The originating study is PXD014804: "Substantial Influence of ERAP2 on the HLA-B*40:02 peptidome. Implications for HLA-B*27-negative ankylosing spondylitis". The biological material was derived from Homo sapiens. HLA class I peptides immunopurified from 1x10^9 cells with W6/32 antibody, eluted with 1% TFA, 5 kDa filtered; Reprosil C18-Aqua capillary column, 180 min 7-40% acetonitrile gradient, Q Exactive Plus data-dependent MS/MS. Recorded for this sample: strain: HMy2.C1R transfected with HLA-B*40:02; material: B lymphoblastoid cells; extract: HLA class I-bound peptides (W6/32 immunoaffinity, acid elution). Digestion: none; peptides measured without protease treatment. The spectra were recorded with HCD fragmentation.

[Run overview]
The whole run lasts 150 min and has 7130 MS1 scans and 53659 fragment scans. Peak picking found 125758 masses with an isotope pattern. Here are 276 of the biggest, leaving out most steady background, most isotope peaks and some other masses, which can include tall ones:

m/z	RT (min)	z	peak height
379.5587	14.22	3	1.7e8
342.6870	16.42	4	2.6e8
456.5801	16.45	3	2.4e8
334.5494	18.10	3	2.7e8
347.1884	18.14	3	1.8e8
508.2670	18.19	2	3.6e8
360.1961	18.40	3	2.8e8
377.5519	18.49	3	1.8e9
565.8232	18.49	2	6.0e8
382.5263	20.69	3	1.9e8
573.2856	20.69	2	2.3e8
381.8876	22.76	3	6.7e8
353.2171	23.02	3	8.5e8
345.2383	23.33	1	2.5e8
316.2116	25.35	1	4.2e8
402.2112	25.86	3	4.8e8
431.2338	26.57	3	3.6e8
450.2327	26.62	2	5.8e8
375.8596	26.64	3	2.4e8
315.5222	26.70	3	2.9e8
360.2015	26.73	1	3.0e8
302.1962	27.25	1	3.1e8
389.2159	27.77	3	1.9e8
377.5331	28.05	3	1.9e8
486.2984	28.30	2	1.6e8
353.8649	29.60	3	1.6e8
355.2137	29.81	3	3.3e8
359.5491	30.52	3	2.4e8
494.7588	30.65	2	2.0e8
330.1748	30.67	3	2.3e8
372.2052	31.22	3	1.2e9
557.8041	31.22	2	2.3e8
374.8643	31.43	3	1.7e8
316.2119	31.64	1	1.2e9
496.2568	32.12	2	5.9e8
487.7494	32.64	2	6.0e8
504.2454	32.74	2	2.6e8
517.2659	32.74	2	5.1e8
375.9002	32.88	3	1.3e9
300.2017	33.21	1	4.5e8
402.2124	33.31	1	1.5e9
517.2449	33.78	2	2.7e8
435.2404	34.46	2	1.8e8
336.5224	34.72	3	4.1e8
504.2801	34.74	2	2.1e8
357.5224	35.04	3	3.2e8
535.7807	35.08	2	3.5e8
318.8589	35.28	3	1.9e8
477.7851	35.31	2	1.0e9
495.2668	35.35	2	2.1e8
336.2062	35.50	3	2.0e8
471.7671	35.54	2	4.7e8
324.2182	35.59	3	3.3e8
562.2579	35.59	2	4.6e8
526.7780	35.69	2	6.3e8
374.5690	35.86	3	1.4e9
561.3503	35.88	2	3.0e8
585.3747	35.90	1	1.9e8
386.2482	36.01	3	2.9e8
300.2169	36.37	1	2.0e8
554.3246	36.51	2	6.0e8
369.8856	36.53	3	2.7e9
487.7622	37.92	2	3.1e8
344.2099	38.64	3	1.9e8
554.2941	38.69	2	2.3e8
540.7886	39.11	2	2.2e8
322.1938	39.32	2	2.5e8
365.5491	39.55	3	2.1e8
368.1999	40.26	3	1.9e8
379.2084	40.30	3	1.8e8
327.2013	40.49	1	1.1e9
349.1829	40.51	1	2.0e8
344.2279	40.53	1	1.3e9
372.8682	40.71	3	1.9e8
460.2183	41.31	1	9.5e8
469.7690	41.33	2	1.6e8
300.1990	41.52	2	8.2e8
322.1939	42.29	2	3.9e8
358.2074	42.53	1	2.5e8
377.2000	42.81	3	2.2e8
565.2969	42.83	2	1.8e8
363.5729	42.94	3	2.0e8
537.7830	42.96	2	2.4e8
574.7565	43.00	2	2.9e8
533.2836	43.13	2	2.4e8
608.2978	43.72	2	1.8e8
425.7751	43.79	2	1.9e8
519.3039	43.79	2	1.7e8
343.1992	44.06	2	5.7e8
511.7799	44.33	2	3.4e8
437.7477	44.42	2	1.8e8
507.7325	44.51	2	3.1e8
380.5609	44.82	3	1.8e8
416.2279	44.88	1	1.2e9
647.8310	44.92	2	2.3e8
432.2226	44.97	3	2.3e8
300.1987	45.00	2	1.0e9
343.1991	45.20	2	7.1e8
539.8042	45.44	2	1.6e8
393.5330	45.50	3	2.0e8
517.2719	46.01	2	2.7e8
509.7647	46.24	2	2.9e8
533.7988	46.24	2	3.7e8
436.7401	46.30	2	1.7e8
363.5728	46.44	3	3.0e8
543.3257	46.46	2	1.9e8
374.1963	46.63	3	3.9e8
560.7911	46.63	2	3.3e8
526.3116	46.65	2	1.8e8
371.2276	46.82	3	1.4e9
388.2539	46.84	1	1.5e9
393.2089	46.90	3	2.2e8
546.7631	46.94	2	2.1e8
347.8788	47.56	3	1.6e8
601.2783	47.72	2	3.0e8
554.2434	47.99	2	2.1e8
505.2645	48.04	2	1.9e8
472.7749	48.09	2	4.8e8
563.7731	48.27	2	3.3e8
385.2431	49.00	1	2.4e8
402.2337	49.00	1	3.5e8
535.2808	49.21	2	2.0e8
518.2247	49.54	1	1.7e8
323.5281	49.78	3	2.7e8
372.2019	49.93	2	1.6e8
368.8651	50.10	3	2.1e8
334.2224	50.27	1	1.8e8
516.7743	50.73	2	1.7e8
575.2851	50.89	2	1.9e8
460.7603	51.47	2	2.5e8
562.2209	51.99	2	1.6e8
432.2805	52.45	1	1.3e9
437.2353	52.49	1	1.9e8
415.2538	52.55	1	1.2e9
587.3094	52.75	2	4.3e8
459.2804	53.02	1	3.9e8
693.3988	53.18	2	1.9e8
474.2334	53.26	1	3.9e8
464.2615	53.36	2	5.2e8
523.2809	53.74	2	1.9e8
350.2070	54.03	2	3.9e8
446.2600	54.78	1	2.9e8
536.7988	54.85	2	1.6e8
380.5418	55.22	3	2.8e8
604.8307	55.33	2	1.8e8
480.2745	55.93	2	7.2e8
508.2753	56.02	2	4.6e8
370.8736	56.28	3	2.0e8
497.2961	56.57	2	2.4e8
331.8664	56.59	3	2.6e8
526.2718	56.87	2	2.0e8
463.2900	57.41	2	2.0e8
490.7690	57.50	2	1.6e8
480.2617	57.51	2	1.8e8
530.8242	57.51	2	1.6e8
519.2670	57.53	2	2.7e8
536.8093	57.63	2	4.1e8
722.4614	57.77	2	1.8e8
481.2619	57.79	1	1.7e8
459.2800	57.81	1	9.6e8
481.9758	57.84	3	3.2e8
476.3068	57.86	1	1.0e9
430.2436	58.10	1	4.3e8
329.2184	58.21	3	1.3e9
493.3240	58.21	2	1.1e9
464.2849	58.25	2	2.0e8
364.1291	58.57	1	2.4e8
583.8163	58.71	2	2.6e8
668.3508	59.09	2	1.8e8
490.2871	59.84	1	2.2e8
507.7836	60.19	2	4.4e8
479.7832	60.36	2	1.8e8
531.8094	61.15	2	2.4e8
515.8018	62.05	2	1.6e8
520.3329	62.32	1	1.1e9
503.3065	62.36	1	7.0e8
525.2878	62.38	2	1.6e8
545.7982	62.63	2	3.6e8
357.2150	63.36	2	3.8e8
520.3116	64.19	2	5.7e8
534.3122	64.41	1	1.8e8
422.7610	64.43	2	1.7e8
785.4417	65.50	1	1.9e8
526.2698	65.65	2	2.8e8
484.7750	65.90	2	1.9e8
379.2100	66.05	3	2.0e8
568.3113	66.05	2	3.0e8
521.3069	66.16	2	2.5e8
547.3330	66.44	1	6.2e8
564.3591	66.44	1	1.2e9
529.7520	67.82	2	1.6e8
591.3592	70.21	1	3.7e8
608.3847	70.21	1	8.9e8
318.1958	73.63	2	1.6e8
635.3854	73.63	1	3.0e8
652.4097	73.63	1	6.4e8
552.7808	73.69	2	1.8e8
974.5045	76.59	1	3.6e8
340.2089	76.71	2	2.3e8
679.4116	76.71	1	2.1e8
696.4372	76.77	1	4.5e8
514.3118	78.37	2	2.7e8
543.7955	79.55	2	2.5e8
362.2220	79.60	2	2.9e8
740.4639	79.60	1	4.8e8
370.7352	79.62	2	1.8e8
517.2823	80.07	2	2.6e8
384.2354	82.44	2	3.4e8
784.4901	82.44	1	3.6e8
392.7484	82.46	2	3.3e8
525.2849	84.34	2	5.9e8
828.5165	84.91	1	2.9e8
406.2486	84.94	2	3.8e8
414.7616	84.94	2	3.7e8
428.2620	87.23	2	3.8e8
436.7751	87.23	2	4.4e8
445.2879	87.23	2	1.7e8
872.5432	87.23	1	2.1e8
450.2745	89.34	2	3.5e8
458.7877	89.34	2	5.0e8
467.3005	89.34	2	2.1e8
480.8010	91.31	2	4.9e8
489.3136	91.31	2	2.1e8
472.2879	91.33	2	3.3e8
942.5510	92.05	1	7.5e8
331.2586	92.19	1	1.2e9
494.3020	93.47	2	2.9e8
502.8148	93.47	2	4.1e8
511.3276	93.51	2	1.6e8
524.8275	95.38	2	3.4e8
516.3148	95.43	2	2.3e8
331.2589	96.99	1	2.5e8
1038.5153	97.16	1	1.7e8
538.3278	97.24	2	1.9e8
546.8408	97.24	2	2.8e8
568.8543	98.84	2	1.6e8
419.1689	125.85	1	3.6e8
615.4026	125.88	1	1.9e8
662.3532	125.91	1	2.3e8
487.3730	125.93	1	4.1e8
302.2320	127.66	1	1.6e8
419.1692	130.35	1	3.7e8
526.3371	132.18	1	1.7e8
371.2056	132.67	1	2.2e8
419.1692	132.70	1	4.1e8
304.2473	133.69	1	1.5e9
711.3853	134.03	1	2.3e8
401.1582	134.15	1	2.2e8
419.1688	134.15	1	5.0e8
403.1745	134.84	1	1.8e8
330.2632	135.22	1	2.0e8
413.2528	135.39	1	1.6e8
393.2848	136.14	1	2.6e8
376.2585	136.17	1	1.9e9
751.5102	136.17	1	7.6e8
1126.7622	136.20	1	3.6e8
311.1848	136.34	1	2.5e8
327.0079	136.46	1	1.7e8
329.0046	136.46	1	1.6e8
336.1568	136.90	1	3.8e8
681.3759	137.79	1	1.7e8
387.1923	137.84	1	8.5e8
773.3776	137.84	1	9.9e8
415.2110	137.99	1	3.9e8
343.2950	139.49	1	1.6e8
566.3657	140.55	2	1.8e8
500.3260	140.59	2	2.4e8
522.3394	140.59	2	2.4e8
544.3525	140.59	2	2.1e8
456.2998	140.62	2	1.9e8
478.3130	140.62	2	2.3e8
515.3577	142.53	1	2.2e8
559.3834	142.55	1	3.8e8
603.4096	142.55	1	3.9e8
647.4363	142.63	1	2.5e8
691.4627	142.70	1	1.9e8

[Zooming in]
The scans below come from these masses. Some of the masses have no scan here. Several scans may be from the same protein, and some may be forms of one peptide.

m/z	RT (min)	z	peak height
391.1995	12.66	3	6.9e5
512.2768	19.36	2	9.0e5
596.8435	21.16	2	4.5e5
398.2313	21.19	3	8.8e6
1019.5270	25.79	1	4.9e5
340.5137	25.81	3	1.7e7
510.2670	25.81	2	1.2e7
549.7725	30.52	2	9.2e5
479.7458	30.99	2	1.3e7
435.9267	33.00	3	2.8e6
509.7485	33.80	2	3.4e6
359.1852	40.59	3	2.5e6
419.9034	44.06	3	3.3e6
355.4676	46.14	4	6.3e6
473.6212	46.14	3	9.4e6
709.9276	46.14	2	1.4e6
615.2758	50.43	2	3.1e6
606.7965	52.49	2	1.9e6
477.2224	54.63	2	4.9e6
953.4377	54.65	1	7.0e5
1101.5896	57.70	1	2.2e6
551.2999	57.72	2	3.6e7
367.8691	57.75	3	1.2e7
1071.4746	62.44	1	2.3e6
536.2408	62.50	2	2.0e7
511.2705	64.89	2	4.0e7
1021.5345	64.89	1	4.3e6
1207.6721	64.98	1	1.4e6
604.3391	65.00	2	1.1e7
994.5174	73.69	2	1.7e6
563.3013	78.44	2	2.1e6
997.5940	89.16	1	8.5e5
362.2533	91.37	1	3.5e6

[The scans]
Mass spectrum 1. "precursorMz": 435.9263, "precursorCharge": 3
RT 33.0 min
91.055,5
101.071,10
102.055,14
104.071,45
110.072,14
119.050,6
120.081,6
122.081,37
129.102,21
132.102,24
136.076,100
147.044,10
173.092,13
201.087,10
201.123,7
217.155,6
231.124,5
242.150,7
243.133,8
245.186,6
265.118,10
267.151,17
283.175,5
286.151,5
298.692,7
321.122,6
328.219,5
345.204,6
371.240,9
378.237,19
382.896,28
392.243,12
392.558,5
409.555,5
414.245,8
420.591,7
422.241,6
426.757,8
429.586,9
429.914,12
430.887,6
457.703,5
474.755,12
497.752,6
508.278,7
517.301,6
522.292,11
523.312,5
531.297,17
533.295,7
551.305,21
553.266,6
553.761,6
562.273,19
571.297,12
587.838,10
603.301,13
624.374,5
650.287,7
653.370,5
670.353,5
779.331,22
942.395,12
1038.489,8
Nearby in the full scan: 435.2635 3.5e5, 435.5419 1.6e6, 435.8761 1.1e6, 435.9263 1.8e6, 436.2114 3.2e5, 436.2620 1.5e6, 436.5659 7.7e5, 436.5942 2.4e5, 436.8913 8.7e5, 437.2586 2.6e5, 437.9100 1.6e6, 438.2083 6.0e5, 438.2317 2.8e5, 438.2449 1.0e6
Assigned peaks:
102.055	imm E
110.072	imm H
132.102	y1
245.186	y2
267.151	b4-H2O++
286.151	b2
378.237	y7++
414.245	b3
474.755	b8++
522.292	b9-H2O++
523.312	a4
531.297	b9++
533.295	b4-H2O
551.305	b4
587.838	b10++
624.374	internal PDGKIL
Top hit: REKHPDGKILI, probability 0.99
Protein: ATP-citrate synthase (ACLY, P53396)

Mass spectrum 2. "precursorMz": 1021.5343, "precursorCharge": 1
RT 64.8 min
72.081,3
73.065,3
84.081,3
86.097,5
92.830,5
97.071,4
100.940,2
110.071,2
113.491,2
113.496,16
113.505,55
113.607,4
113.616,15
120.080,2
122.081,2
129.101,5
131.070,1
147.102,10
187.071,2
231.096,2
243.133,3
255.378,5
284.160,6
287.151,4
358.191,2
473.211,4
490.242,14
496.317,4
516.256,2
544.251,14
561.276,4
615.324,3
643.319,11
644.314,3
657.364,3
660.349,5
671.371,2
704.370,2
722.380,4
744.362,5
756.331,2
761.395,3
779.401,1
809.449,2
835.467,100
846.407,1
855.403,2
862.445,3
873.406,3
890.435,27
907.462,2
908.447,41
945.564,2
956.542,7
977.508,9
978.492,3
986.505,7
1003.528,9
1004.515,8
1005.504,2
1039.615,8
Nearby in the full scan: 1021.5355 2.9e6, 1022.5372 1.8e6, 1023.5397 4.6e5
Assigned peaks:
72.081	imm V
86.097	imm L/I
120.080	imm F
187.071	b2
231.096	internal TE
243.133	y2-H2O
473.211	b4-NH3
490.242	b4
544.251	b5-NH3
561.276	b5
643.319	b6-NH3
660.349	b6
671.371	y6-NH3
744.362	b7-NH3
761.395	b7
835.467	y7
862.445	a8
873.406	b8-NH3
890.435	b8
1003.528	precursor-H2O
1004.515	precursor-NH3
Top hit: GEFRAVTEL, probability 0.99
Protein: HLA class II histocompatibility antigen, DP beta 1 chain (HLA-DPB1, P04440) (or a close relative)

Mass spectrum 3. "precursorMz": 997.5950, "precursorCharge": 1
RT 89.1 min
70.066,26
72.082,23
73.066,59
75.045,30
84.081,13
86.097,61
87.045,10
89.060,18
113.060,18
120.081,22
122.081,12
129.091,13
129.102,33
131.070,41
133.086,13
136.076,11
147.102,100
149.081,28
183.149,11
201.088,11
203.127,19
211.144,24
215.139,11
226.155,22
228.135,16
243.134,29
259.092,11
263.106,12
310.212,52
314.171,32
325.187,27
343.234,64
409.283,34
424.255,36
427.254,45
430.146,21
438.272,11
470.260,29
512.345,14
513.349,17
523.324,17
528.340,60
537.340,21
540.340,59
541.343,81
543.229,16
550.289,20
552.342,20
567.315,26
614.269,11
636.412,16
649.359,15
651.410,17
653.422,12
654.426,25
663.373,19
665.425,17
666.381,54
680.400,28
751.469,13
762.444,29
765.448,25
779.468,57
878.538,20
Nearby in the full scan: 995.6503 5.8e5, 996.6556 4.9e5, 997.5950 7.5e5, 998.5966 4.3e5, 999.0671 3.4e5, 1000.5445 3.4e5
Assigned peaks:
70.066	imm P
72.082	imm V
86.097	imm L/I
215.139	a2
243.134	b2
310.212	internal PLV
325.187	internal INP
409.283	internal PLVV
424.255	internal NPLV
438.272	internal INPL
470.260	b4
528.340	y5
550.289	b5-NH3
567.315	b5
663.373	b6-NH3
680.400	b6
751.469	a7
762.444	b7-NH3
779.468	b7
878.538	b8
Top hit: LEINPLVVT, probability 0.99
Protein: ATP-citrate synthase (ACLY, P53396)

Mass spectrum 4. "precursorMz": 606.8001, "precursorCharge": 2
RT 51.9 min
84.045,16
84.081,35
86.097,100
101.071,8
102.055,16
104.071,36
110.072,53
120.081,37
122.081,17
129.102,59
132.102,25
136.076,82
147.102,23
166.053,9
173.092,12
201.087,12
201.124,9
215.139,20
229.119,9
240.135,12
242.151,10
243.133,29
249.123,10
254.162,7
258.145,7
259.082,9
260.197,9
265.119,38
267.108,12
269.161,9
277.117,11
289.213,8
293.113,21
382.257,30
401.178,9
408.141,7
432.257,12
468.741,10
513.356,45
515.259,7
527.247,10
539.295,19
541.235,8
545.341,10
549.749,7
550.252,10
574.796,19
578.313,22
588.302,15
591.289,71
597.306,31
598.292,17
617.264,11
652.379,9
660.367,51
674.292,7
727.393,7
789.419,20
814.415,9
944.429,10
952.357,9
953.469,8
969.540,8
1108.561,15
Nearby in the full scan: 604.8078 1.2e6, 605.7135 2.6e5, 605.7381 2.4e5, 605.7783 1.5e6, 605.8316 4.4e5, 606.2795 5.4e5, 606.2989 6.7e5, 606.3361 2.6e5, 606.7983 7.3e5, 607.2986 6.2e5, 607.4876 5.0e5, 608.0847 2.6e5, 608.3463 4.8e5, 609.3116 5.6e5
Assigned peaks:
84.045	imm E-H2O
86.097	imm L/I
102.055	imm E
110.072	imm H
120.081	imm F
132.102	y1
249.123	a2
269.161	y2
277.117	b2
468.741	y8++
539.295	y5
574.796	precursor-CH4SO++
652.379	y6
674.292	b5
944.429	b8
Top hit: FEM[Oxidation]HIGVNHL, probability 0.90
Protein: Retinol dehydrogenase 11 (RDH11, Q8TC12)

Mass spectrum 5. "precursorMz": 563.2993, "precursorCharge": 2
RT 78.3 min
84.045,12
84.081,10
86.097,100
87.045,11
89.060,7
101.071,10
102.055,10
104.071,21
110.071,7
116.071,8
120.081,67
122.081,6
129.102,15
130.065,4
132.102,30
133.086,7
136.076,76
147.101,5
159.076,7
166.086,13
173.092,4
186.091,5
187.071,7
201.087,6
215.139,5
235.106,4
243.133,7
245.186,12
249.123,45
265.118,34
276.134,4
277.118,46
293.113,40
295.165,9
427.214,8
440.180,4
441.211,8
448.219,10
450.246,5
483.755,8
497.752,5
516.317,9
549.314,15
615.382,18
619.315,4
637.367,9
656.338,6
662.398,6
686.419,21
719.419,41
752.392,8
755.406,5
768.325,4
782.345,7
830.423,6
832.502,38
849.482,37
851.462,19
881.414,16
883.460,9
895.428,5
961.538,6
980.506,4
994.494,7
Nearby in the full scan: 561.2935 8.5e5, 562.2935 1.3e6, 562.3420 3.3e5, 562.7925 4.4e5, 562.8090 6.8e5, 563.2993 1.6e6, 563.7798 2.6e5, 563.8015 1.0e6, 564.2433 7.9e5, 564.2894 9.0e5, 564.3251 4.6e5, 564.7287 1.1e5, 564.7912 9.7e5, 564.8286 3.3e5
Assigned peaks:
84.045	imm E-H2O
86.097	imm L/I
102.055	imm E
120.081	imm F
132.102	y1
136.076	imm Y
235.106	internal YA
249.123	a2
265.118	internal EY-CO
277.118	b2
293.113	internal EY
440.180	b3
448.219	b7++
497.752	b8++
516.317	y4
615.382	y5
686.419	y6
849.482	y7
895.428	b7
994.494	b8
Top hit: FEYAVERVL, probability 0.99
Protein: Mitochondrial inner membrane m-AAA protease component paraplegin (SPG7, Q9UQ90)

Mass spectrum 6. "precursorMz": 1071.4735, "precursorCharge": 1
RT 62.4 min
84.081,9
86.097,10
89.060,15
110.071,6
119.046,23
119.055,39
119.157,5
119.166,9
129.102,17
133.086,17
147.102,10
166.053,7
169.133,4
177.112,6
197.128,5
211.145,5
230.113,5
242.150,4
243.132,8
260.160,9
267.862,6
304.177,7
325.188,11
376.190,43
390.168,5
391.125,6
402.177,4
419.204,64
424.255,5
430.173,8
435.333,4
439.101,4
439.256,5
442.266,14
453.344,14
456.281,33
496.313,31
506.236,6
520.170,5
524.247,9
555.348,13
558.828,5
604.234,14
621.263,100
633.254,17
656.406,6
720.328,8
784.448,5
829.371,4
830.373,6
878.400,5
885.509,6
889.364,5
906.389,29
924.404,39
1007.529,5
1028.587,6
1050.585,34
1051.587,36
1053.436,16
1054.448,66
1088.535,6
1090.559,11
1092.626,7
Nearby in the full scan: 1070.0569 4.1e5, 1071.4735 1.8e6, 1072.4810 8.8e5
Assigned peaks:
304.177	b2
419.204	b3
506.236	b4
604.234	b5-NH3
621.263	b5
720.328	b6
878.400	a8
889.364	b8-NH3
906.389	b8
1054.448	precursor-NH3
Top hit: RFDSDVGEF, probability 0.90
Protein: HLA class II histocompatibility antigen, DP beta 1 chain (HLA-DPB1, P04440) (or a close relative)

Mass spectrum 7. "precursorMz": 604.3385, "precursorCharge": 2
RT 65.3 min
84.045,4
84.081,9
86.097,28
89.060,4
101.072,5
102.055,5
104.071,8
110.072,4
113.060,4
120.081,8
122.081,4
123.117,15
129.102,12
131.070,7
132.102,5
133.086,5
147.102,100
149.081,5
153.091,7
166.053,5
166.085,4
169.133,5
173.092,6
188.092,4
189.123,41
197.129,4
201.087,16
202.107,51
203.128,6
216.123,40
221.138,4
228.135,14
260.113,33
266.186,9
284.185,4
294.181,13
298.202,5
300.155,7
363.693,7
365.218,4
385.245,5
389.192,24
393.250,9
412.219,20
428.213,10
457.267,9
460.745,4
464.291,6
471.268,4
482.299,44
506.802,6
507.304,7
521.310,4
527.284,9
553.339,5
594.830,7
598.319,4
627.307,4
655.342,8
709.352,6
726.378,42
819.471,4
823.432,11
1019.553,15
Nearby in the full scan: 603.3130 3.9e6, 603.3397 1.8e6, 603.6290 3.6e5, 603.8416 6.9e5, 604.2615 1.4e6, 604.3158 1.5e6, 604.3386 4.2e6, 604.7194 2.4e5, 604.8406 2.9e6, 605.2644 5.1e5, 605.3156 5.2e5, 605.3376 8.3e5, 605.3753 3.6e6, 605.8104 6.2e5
Assigned peaks:
84.045	imm E-H2O
101.072	imm Q
102.055	imm E
173.092	a2
189.123	y2
201.087	b2
294.181	internal PPV
300.155	b3
365.218	internal APPV
385.245	y4
393.250	internal PPVV
428.213	b4
482.299	y5
527.284	b5
553.339	y6
655.342	b6
709.352	b7-NH3
726.378	b7
823.432	b8
1019.553	b10
Top hit: AEVQVQAPPVVA, probability 0.99
Protein: Mitochondrial inner membrane protein OXA1L (OXA1L, Q15070)

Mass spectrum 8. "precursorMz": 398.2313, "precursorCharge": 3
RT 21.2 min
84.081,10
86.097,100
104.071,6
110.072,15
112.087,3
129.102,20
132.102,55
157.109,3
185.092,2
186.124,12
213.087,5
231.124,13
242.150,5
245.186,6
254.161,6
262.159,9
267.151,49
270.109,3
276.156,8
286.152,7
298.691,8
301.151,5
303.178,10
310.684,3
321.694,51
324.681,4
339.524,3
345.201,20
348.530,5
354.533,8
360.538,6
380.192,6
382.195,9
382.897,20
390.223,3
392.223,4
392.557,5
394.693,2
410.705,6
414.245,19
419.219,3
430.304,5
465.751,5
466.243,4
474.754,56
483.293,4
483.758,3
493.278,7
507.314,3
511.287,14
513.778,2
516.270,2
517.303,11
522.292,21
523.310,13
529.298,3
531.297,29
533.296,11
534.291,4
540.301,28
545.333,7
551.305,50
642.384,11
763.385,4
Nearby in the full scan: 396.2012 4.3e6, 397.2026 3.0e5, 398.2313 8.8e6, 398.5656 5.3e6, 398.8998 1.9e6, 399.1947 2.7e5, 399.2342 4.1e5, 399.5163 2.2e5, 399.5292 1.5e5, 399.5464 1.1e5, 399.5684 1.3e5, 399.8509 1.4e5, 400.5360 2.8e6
Relative to scan 1, this peptide measures about 113.09 Da lighter. Recurring here: scan 1's b2, b3, b4, b8++, b9++, y1 and y2. Moved by the same mass, divided by the ion's charge: scan 1's y7++ to 321.694 (y6++ here).
Assigned peaks:
84.081	imm K-NH3
86.097	imm L/I
110.072	imm H
112.087	imm R-NH3
132.102	y1
185.092	internal PD-CO
186.124	internal GK
213.087	internal PD
245.186	y2
267.151	b4-H2O++
270.109	internal PDG
276.156	b4++
286.152	b2
301.151	internal DGK
321.694	y6++
324.681	b5++
382.195	b6++
390.223	y7++
392.223	precursor-H2O+++
392.557	precursor-NH3+++
410.705	b7++
414.245	b3
430.304	y4
465.751	b8-H2O++
466.243	b8-NH3++
474.754	b8++
511.287	internal PDGKI
522.292	b9-H2O++
523.310	a4
531.297	b9++
533.296	b4-H2O
545.333	y5
551.305	b4
642.384	y6
763.385	b6
Top hit: REKHPDGKIL, probability 0.99
Protein: ATP-citrate synthase (ACLY, P53396)

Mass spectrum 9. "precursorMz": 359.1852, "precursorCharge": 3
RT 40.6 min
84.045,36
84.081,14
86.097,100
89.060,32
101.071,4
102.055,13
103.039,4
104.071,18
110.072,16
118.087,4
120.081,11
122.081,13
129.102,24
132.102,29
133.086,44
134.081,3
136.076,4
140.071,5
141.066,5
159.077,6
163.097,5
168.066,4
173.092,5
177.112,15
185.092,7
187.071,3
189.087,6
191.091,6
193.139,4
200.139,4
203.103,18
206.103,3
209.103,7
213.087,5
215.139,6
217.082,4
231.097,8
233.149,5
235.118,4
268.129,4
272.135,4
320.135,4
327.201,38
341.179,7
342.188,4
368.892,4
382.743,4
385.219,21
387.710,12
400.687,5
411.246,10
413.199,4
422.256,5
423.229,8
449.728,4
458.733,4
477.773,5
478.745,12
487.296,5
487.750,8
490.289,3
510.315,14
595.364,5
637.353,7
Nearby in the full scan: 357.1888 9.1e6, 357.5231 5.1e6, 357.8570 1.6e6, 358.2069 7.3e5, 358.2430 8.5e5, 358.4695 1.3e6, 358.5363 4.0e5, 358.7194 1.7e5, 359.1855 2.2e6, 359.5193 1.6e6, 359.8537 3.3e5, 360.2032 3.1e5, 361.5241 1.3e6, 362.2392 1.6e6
Assigned peaks:
84.045	imm E-H2O
84.081	imm K-NH3
86.097	imm L/I
102.055	imm E
110.072	imm H
120.081	imm F
132.102	y1
203.103	a2
213.087	b2-H2O
215.139	y2-H2O
231.097	b2
233.149	y2
387.710	y6++
413.199	b7-H2O++
423.229	y7++
478.745	y8-H2O++
487.750	y8++
490.289	y4
637.353	y5
Top hit: TEAHFKETL, probability 0.99
Protein: G2/mitotic-specific cyclin-B3 (CCNB3, Q8WWL7)

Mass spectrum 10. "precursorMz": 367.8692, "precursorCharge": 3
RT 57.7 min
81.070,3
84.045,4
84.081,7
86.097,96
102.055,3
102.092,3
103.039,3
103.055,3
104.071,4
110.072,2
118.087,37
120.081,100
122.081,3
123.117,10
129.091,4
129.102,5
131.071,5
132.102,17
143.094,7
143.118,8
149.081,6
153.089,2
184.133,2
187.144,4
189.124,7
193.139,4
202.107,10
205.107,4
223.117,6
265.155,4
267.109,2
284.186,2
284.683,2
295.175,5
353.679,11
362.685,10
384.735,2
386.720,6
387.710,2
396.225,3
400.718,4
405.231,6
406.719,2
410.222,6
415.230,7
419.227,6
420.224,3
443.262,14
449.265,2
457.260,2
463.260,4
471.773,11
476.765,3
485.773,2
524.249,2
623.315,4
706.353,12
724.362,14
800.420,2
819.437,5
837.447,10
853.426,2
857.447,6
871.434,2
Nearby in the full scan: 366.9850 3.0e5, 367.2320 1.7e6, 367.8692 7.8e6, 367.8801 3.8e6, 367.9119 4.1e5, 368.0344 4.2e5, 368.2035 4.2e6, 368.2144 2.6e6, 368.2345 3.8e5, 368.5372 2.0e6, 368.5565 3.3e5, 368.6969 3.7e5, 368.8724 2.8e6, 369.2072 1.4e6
Assigned peaks:
84.045	imm E-H2O
84.081	imm K-NH3
86.097	imm L/I
102.055	imm E
110.072	imm H
118.087	y1
120.081	imm F
265.155	y2
267.109	internal EH
353.679	b6-H2O++
362.685	b6++
410.222	b7-H2O++
419.227	b7++
524.249	b4
623.315	b5
706.353	b6-H2O
724.362	b6
819.437	b7-H2O
837.447	b7
Top hit: KEHEVTIFV, probability 0.99
Protein: ATP-citrate synthase (ACLY, P53396)

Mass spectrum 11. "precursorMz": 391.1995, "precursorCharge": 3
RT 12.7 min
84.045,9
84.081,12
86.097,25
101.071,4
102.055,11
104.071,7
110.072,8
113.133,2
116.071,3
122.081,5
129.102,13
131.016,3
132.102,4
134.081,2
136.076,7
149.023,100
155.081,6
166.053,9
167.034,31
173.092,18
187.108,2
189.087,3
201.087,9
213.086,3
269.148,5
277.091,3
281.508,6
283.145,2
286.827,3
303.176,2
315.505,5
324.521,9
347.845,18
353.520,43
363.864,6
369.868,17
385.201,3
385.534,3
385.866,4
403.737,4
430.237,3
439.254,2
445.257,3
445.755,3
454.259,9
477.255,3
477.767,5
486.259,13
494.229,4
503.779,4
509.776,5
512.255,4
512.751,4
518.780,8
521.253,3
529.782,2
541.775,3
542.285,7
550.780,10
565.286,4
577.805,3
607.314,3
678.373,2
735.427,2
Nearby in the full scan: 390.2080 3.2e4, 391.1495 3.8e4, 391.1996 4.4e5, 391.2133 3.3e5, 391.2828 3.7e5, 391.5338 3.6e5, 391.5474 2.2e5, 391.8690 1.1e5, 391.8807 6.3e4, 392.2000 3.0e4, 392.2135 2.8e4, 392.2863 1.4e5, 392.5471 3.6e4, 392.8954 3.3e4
Assigned peaks:
84.045	imm E-H2O
84.081	imm K-NH3
86.097	imm L/I
102.055	imm E
110.072	imm H
166.053	y1
173.092	a2
201.087	b2
283.145	b5++
369.868	precursor-CH4SO+++
385.201	precursor-H2O+++
385.534	precursor-H2O+++ 13C
385.866	precursor-H2O+++ 13C2
403.737	b7++
439.254	b8++
454.259	y8-CH4SO++
477.255	y8-H2O++
486.259	y8++
494.229	y4
503.779	b9++
518.780	y9-CH4SO++
541.775	y9-H2O++
550.780	y9++
565.286	b5
607.314	y5
678.373	b6
Top hit: AEARHIKAEM[Oxidation], probability 0.90
Protein: Zinc finger protein Aiolos (IKZF3, Q9UKT9)

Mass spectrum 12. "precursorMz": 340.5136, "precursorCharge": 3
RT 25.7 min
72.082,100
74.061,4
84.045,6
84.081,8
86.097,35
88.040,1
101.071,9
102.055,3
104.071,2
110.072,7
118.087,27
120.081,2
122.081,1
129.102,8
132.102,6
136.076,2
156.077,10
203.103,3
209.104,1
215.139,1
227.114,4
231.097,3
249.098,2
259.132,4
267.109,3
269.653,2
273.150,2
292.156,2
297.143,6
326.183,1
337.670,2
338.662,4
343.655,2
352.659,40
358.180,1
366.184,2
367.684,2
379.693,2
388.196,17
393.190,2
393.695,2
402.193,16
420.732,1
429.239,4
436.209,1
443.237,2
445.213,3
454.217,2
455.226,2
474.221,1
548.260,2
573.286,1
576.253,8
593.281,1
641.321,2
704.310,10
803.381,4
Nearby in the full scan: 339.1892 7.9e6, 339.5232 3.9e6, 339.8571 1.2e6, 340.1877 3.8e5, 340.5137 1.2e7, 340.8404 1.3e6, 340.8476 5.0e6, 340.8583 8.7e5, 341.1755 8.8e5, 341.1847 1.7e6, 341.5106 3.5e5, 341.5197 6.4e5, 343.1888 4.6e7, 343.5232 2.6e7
Assigned peaks:
72.082	imm V
74.061	a1
84.045	imm E-H2O
101.071	imm Q
102.055	imm E
110.072	imm H
118.087	y1
203.103	a2
209.104	internal HA
231.097	b2
249.098	internal EH-H2O
267.109	internal EH
343.655	b6-H2O++
352.659	b6++
393.190	b7-H2O++
402.193	b7++
474.221	internal HAHQ
548.260	a5
576.253	b5
704.310	b6
803.381	b7
Top hit: TEHAHQVVV, probability 0.99
Protein: WD repeat-containing protein 1 (WDR1, O75083)

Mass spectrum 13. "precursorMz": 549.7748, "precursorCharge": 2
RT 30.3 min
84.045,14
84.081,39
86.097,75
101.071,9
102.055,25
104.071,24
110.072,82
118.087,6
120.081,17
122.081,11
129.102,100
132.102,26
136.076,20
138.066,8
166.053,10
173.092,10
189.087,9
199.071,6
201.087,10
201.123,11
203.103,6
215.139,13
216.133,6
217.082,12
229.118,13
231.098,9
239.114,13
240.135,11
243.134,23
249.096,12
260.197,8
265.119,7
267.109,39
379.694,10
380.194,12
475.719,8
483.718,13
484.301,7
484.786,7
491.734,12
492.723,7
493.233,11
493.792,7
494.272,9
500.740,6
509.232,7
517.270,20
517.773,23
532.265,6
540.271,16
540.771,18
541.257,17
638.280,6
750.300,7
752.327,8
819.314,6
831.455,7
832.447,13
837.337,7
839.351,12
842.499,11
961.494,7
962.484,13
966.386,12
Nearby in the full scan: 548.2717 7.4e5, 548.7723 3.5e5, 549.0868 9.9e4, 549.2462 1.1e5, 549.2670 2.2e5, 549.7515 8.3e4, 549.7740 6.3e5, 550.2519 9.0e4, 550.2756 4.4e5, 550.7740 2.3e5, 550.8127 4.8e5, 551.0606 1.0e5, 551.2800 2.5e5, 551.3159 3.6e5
Assigned peaks:
84.045	imm E-H2O
84.081	imm K-NH3
86.097	imm L/I
102.055	imm E
110.072	imm H
132.102	y1
239.114	a2
249.096	b2-H2O
260.197	y2
267.109	b2
380.194	b3
475.719	b8-NH3++
509.232	b4
540.771	precursor-H2O++
541.257	precursor-NH3++
638.280	b5
752.327	b6
832.447	y7
839.351	b7
961.494	y8
Top hit: HELEENSKL, probability 0.99
Protein: Zinc finger protein 891 (ZNF891, A8MT65)

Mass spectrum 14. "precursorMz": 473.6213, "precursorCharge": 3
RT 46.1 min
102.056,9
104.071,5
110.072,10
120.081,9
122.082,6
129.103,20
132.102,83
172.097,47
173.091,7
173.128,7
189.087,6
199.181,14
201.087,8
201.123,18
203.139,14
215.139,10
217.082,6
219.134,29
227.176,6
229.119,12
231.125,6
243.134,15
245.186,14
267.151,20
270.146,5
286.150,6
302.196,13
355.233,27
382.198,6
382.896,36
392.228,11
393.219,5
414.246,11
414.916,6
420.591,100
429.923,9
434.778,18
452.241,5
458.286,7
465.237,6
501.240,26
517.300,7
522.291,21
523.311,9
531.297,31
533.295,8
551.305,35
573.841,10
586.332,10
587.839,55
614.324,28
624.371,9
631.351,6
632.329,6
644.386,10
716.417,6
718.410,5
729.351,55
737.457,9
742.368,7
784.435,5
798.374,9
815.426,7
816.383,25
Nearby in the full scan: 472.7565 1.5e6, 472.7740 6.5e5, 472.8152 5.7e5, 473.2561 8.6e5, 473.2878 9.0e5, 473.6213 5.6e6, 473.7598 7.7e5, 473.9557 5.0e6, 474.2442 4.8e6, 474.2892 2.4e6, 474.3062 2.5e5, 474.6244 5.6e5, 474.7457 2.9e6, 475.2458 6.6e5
Compared with scan 1, the neutral mass is about 113.09 Da heavier. The peaks in common include scan 1's b2, b3, b4, b9++, b10++, y1 and y2. Moved by the same mass, divided by the ion's charge: scan 1's y7++ to 434.778 (y8++ here).
Assigned peaks:
102.056	imm E
110.072	imm H
132.102	y1
227.176	y2-H2O
245.186	y2
267.151	b4-H2O++
286.150	b2
382.198	b6++
414.246	b3
434.778	y8++
522.291	b9-H2O++
523.311	a4
531.297	b9++
533.295	b4-H2O
551.305	b4
587.839	b10++
624.371	internal PDGKIL
644.386	b11++
Top hit: REKHPDGKILII, probability 0.99
Protein: ATP-citrate synthase (ACLY, P53396)

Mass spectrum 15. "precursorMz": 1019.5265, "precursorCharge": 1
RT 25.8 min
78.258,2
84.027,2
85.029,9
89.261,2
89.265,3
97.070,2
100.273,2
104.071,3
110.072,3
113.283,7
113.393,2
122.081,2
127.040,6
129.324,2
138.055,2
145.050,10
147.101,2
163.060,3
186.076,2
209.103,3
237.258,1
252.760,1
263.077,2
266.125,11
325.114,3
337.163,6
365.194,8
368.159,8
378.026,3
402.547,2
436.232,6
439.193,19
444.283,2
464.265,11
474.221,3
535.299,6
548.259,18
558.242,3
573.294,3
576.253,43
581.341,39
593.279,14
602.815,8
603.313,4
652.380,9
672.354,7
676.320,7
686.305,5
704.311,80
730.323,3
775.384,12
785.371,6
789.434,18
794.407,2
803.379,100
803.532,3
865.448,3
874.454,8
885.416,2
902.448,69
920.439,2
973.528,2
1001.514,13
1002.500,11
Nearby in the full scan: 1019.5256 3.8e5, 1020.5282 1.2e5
Same neutral mass as scan 12, in a different charge state and at about the same time. Recurring here: scan 12's b5, b6 and b7.
Assigned peaks:
110.072	imm H
209.103	internal HA
266.125	internal HQ
337.163	internal AHQ
365.194	internal HQV
368.159	b3
436.232	internal AHQV
439.193	b4
444.283	y4
464.265	internal HQVV
474.221	internal HAHQ
548.259	a5
558.242	b5-H2O
576.253	b5
581.341	y5
652.380	y6
676.320	a6
686.305	b6-H2O
704.311	b6
775.384	a7
785.371	b7-H2O
789.434	y7
803.379	b7
874.454	a8
885.416	b8-NH3
902.448	b8
1001.514	precursor-H2O
1002.500	precursor-NH3
Top hit: TEHAHQVVV, probability 0.99
Protein: WD repeat-containing protein 1 (WDR1, O75083)

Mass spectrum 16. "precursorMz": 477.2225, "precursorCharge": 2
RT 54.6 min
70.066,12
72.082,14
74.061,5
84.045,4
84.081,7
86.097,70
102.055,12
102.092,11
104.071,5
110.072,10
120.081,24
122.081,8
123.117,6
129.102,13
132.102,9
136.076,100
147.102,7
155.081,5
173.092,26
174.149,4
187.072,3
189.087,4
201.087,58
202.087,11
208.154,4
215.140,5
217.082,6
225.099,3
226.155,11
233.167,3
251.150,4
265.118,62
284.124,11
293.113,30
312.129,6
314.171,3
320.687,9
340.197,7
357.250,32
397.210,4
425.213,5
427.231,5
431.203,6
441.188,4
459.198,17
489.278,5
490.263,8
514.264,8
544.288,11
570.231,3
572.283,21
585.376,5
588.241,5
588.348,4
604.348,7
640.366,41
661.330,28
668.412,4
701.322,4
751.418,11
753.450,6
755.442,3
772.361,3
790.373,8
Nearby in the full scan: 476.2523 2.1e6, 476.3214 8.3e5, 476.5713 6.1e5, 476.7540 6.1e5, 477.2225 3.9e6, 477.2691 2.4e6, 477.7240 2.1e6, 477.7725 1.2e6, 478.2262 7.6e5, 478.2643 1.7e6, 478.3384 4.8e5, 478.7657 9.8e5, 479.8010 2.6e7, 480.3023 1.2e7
Assigned peaks:
84.045	imm E-H2O
86.097	imm L/I
102.055	imm E
110.072	imm H
120.081	imm F
136.076	imm Y
225.099	internal SH
251.150	internal HI
265.118	a2
293.113	b2
312.129	internal SSH
340.197	y3
425.213	internal SSHI
427.231	y4
459.198	internal FSSH
514.264	y5
661.330	y6
772.361	y7-H2O
790.373	y7
Top hit: YEFSSHIA, probability 0.99
Protein: Zinc finger protein Aiolos (IKZF3, Q9UKT9)
Likely co-fragmented peptide: AEIPADPKL/2 at m/z 477.27, with y1 132.102, b2 201.087, b3 314.171, y3 357.250, y6 640.366, y7 753.450

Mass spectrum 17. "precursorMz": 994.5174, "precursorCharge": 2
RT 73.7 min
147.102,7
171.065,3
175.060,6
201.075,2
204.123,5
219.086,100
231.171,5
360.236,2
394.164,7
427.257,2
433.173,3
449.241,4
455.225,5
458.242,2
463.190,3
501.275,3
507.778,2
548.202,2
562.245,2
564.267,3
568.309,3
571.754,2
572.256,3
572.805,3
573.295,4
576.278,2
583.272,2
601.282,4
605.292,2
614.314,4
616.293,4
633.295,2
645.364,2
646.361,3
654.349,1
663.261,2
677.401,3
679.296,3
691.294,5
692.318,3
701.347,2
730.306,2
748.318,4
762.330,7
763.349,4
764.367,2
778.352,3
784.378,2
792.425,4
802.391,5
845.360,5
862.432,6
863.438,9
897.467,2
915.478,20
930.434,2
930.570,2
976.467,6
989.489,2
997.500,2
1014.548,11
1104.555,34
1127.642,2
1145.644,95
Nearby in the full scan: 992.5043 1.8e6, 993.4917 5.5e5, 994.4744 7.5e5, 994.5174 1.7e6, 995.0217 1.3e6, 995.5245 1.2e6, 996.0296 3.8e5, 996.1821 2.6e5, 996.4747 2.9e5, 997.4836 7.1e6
Assigned peaks: no ion series assigned
Top hit: unknown

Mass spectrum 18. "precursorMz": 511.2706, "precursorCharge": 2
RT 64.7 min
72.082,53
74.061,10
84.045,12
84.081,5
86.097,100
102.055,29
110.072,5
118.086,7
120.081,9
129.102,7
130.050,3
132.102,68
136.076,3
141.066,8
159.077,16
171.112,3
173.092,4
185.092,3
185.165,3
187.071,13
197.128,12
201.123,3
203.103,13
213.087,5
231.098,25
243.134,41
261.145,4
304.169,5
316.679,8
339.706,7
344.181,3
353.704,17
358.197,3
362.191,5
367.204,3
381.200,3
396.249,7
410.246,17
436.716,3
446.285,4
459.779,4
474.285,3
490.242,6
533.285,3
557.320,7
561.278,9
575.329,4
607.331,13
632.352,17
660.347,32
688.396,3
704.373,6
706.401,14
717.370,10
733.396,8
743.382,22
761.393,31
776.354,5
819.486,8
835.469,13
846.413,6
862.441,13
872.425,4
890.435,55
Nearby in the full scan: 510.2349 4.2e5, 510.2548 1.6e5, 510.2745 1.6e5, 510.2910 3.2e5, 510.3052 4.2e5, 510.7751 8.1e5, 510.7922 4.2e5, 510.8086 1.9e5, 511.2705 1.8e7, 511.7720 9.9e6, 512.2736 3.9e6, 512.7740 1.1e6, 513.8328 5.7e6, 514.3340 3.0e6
The same neutral mass as scan 2, at another charge and at about the same time. The peaks in common include scan 2's b2, b4, b5, b6, b7, b8 and y7.
Assigned peaks:
72.082	imm V
74.061	imm T
84.045	imm E-H2O
86.097	imm L/I
102.055	imm E
120.081	imm F
132.102	y1
159.077	a2
171.112	internal AV
187.071	b2
201.123	internal VT
203.103	internal TE-CO
213.087	internal TE-H2O
231.098	internal TE
243.134	y2-H2O
261.145	y2
344.181	y3-H2O
362.191	y3
381.200	b7++
436.716	b8-H2O++
474.285	internal FRAV
490.242	b4
533.285	a5
561.278	b5
632.352	a6
660.347	b6
688.396	y6
733.396	a7
743.382	b7-H2O
761.393	b7
835.469	y7
862.441	a8
872.425	b8-H2O
890.435	b8
Top hit: GEFRAVTEL, probability 0.99
Protein: HLA class II histocompatibility antigen, DP beta 1 chain (HLA-DPB1, P04440) (or a close relative)

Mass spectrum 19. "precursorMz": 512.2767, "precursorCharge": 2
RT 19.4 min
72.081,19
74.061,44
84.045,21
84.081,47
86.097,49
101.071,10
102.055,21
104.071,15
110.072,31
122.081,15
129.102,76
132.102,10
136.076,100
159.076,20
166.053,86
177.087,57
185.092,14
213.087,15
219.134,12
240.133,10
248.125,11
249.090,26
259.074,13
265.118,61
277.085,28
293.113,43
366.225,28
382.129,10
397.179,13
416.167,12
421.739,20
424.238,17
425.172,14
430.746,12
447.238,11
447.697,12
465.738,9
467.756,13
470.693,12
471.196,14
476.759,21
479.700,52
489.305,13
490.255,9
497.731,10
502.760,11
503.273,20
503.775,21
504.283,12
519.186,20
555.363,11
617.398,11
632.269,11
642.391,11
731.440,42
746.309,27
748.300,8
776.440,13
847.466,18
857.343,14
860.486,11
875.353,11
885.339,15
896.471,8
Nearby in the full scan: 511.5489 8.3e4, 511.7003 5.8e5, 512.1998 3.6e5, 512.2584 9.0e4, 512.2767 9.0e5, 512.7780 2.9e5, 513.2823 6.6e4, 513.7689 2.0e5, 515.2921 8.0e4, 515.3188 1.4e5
Assigned peaks:
84.045	imm E-H2O
84.081	imm K-NH3
86.097	imm L/I
102.055	imm E
136.076	imm Y
159.076	y2-H2O
177.087	y2
248.125	y3
265.118	a2
293.113	b2
366.225	y7++
421.739	y8-H2O++
424.238	b7++
430.746	y8++
467.756	b8++
489.305	y5
503.273	precursor-H2O++
503.775	precursor-H2O++ 13C
617.398	y6
731.440	y7
776.440	b6
847.466	b7
860.486	y8
Top hit: YENKKIASA, probability 0.99
Protein: Protein IMPACT (IMPACT, Q9P2X3)

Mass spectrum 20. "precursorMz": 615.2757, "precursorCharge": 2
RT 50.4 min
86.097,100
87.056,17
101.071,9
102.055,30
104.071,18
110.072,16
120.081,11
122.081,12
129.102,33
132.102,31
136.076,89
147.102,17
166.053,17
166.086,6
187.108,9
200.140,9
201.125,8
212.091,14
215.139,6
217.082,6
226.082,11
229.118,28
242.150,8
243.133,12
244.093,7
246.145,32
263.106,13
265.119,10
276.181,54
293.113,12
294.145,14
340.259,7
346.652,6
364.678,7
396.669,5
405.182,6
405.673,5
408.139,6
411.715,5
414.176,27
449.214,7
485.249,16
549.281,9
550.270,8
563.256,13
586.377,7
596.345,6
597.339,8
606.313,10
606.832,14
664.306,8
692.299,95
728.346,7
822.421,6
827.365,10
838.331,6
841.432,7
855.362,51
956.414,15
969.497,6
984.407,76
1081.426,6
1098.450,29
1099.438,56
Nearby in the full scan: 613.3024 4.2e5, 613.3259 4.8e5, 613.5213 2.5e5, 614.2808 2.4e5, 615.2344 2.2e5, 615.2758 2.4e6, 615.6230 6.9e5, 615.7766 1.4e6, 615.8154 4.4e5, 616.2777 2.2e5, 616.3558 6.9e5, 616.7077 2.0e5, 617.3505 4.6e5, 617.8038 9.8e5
Assigned peaks:
86.097	imm L/I
87.056	imm N
102.055	imm E
132.102	y1
136.076	imm Y
226.082	internal NE-H2O
229.118	y2-NH3
244.093	internal NE
246.145	y2
265.119	internal EY-CO
293.113	internal EY
346.652	b5++
449.214	b3
563.256	b4
664.306	a5
692.299	b5
827.365	a6
838.331	b6-NH3
855.362	b6
956.414	a7
984.407	b7
1081.426	b8-NH3
1098.450	b8
Top hit: REYNEYENI, probability 0.99
Protein: Zinc finger protein Aiolos (IKZF3, Q9UKT9)

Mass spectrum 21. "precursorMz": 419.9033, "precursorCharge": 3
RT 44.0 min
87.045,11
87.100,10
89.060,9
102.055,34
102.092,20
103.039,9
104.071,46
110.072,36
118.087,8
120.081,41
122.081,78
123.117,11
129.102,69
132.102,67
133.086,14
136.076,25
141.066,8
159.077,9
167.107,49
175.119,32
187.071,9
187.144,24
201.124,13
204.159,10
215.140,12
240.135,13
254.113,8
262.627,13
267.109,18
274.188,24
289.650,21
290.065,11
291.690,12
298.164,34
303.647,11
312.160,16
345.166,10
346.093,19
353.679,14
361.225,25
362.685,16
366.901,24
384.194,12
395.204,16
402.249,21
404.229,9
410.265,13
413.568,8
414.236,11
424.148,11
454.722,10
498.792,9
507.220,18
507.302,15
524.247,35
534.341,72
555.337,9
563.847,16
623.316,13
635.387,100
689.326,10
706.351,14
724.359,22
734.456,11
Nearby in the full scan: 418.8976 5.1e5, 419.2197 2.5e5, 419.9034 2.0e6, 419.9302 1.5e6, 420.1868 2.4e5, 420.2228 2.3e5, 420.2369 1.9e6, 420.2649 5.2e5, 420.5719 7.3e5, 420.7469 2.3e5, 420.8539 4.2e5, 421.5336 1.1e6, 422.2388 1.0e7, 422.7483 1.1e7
Compared with scan 10, this peptide measures about 156.10 Da heavier. Recurring here: that scan's b4, b5, b6 and b6++. Shifted by that mass: that scan's y1 to 274.188 (y2 here).
Assigned peaks:
102.055	imm E
110.072	imm H
120.081	imm F
175.119	y1
240.135	b2-H2O
254.113	b4-NH3++
262.627	b4++
274.188	y2
303.647	b5-NH3++
312.160	b5++
353.679	b6-H2O++
362.685	b6++
395.204	b3
404.229	y3-NH3
507.220	b4-NH3
524.247	b4
534.341	y4
623.316	b5
635.387	y5
706.351	b6-H2O
724.359	b6
734.456	y6
Top hit: KEHEVTIFVR, probability 0.99
Protein: ATP-citrate synthase (ACLY, P53396)

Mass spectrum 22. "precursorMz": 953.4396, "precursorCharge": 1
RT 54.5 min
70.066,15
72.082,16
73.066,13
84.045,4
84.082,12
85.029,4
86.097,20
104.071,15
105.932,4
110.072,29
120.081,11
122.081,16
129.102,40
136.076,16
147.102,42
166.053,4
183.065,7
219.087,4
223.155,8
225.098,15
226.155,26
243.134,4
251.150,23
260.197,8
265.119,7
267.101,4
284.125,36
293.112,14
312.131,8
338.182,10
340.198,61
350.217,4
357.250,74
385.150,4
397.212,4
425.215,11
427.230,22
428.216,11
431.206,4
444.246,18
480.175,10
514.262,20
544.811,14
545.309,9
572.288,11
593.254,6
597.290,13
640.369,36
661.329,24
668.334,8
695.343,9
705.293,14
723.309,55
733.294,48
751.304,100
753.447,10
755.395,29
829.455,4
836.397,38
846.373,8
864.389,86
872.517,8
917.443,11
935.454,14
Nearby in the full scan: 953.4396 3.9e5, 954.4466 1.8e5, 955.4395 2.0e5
The same neutral mass as scan 16, in a different charge state and at about the same time. Recurring here: that scan's b2, y3, y4, y5 and y6.
Assigned peaks:
84.045	imm E-H2O
86.097	imm L/I
110.072	imm H
120.081	imm F
136.076	imm Y
265.119	a2
293.112	b2
312.131	internal SSH
338.182	internal SHI
340.198	y3
425.215	internal SSHI
427.230	y4
514.262	y5
661.329	y6
723.309	a6
733.294	b6-H2O
751.304	b6
836.397	a7
846.373	b7-H2O
864.389	b7
Top hit: YEFSSHIA, probability 0.99
Protein: Zinc finger protein Aiolos (IKZF3, Q9UKT9)

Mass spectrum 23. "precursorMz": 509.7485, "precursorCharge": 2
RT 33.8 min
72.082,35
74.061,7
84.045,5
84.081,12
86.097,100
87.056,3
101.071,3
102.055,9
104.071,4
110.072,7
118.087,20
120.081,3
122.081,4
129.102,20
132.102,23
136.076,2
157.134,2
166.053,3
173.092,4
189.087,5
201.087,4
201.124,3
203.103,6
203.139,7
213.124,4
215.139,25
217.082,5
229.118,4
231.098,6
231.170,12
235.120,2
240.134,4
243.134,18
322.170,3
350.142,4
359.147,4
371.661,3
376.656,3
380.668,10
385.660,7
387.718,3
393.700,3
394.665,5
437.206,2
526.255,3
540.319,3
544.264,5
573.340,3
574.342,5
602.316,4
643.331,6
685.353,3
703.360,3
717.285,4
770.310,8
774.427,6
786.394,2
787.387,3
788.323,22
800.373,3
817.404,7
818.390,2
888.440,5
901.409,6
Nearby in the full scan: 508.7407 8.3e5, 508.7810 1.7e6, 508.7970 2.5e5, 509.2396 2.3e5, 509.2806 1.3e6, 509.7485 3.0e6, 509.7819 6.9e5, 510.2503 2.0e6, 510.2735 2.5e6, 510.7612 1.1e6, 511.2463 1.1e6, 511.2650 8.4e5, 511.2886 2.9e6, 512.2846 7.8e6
Assigned peaks:
72.082	imm V
74.061	a1
84.045	imm E-H2O
86.097	imm L/I
102.055	imm E
110.072	imm H
118.087	y1
173.092	internal TA
203.103	a2
231.098	b2
231.170	y2
350.142	b6-H2O++
359.147	b6++
385.660	b7-H2O++
394.665	b7++
717.285	b6
770.310	b7-H2O
788.323	b7
901.409	b8
Top hit: TETHM[Oxidation]TAIV, probability 0.98
Protein: ATP-citrate synthase (ACLY, P53396)

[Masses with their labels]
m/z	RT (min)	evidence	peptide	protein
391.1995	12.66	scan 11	AEARHIKAEM[Oxidation]	IKZF3
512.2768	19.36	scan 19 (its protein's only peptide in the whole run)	YENKKIASA	IMPACT (rests on one peptide)
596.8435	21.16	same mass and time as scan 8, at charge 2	REKHPDGKIL	ACLY
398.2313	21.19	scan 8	REKHPDGKIL	ACLY
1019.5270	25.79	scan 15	TEHAHQVVV	WDR1
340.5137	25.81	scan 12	TEHAHQVVV	WDR1
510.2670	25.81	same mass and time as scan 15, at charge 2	TEHAHQVVV	WDR1
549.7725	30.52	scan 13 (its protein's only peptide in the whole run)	HELEENSKL	ZNF891 (rests on one peptide)
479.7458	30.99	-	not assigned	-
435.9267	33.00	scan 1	REKHPDGKILI	ACLY
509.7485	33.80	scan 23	TETHM[Oxidation]TAIV	ACLY
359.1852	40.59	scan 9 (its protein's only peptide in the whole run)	TEAHFKETL	CCNB3 (rests on one peptide)
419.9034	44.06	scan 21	KEHEVTIFVR	ACLY
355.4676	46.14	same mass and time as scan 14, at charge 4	REKHPDGKILII	ACLY
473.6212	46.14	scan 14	REKHPDGKILII	ACLY
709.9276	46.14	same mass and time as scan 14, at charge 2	REKHPDGKILII	ACLY
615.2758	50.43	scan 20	REYNEYENI	IKZF3
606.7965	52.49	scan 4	FEM[Oxidation]HIGVNHL	RDH11
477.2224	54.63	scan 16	YEFSSHIA	IKZF3
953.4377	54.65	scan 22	YEFSSHIA	IKZF3
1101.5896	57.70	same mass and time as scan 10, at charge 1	KEHEVTIFV	ACLY
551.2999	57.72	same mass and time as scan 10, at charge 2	KEHEVTIFV	ACLY
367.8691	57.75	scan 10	KEHEVTIFV	ACLY
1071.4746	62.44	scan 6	RFDSDVGEF	HLA-DPB1 (or a close relative)
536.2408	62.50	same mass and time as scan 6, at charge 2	RFDSDVGEF	HLA-DPB1 (or a close relative)
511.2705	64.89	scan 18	GEFRAVTEL	HLA-DPB1 (or a close relative)
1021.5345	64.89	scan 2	GEFRAVTEL	HLA-DPB1 (or a close relative)
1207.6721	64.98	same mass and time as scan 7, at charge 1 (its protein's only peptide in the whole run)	AEVQVQAPPVVA	OXA1L (rests on one peptide)
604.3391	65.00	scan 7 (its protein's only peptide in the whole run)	AEVQVQAPPVVA	OXA1L (rests on one peptide)
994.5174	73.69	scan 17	not assigned	-
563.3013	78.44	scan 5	FEYAVERVL	SPG7
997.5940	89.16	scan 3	LEINPLVVT	ACLY
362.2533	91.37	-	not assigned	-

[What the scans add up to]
- Scans 1, 3, 8, 10, 14, 21 and 23: 7 peptides of ATP-citrate synthase (ACLY, P53396). These scans cover residues 200-208, 329-340, 369-378 and 407-415 of its 1101 residues.
- Scans 2, 6 and 18: 2 peptides of HLA class II histocompatibility antigen, DP beta 1 chain (HLA-DPB1, P04440). These scans cover residues 66-80 of its 258 residues. Each could also come from a close relative.
- Scans 11, 16, 20 and 22: 3 peptides of Zinc finger protein Aiolos (IKZF3, Q9UKT9). These scans cover residues 91-99, 239-248 and 493-500 of its 509 residues.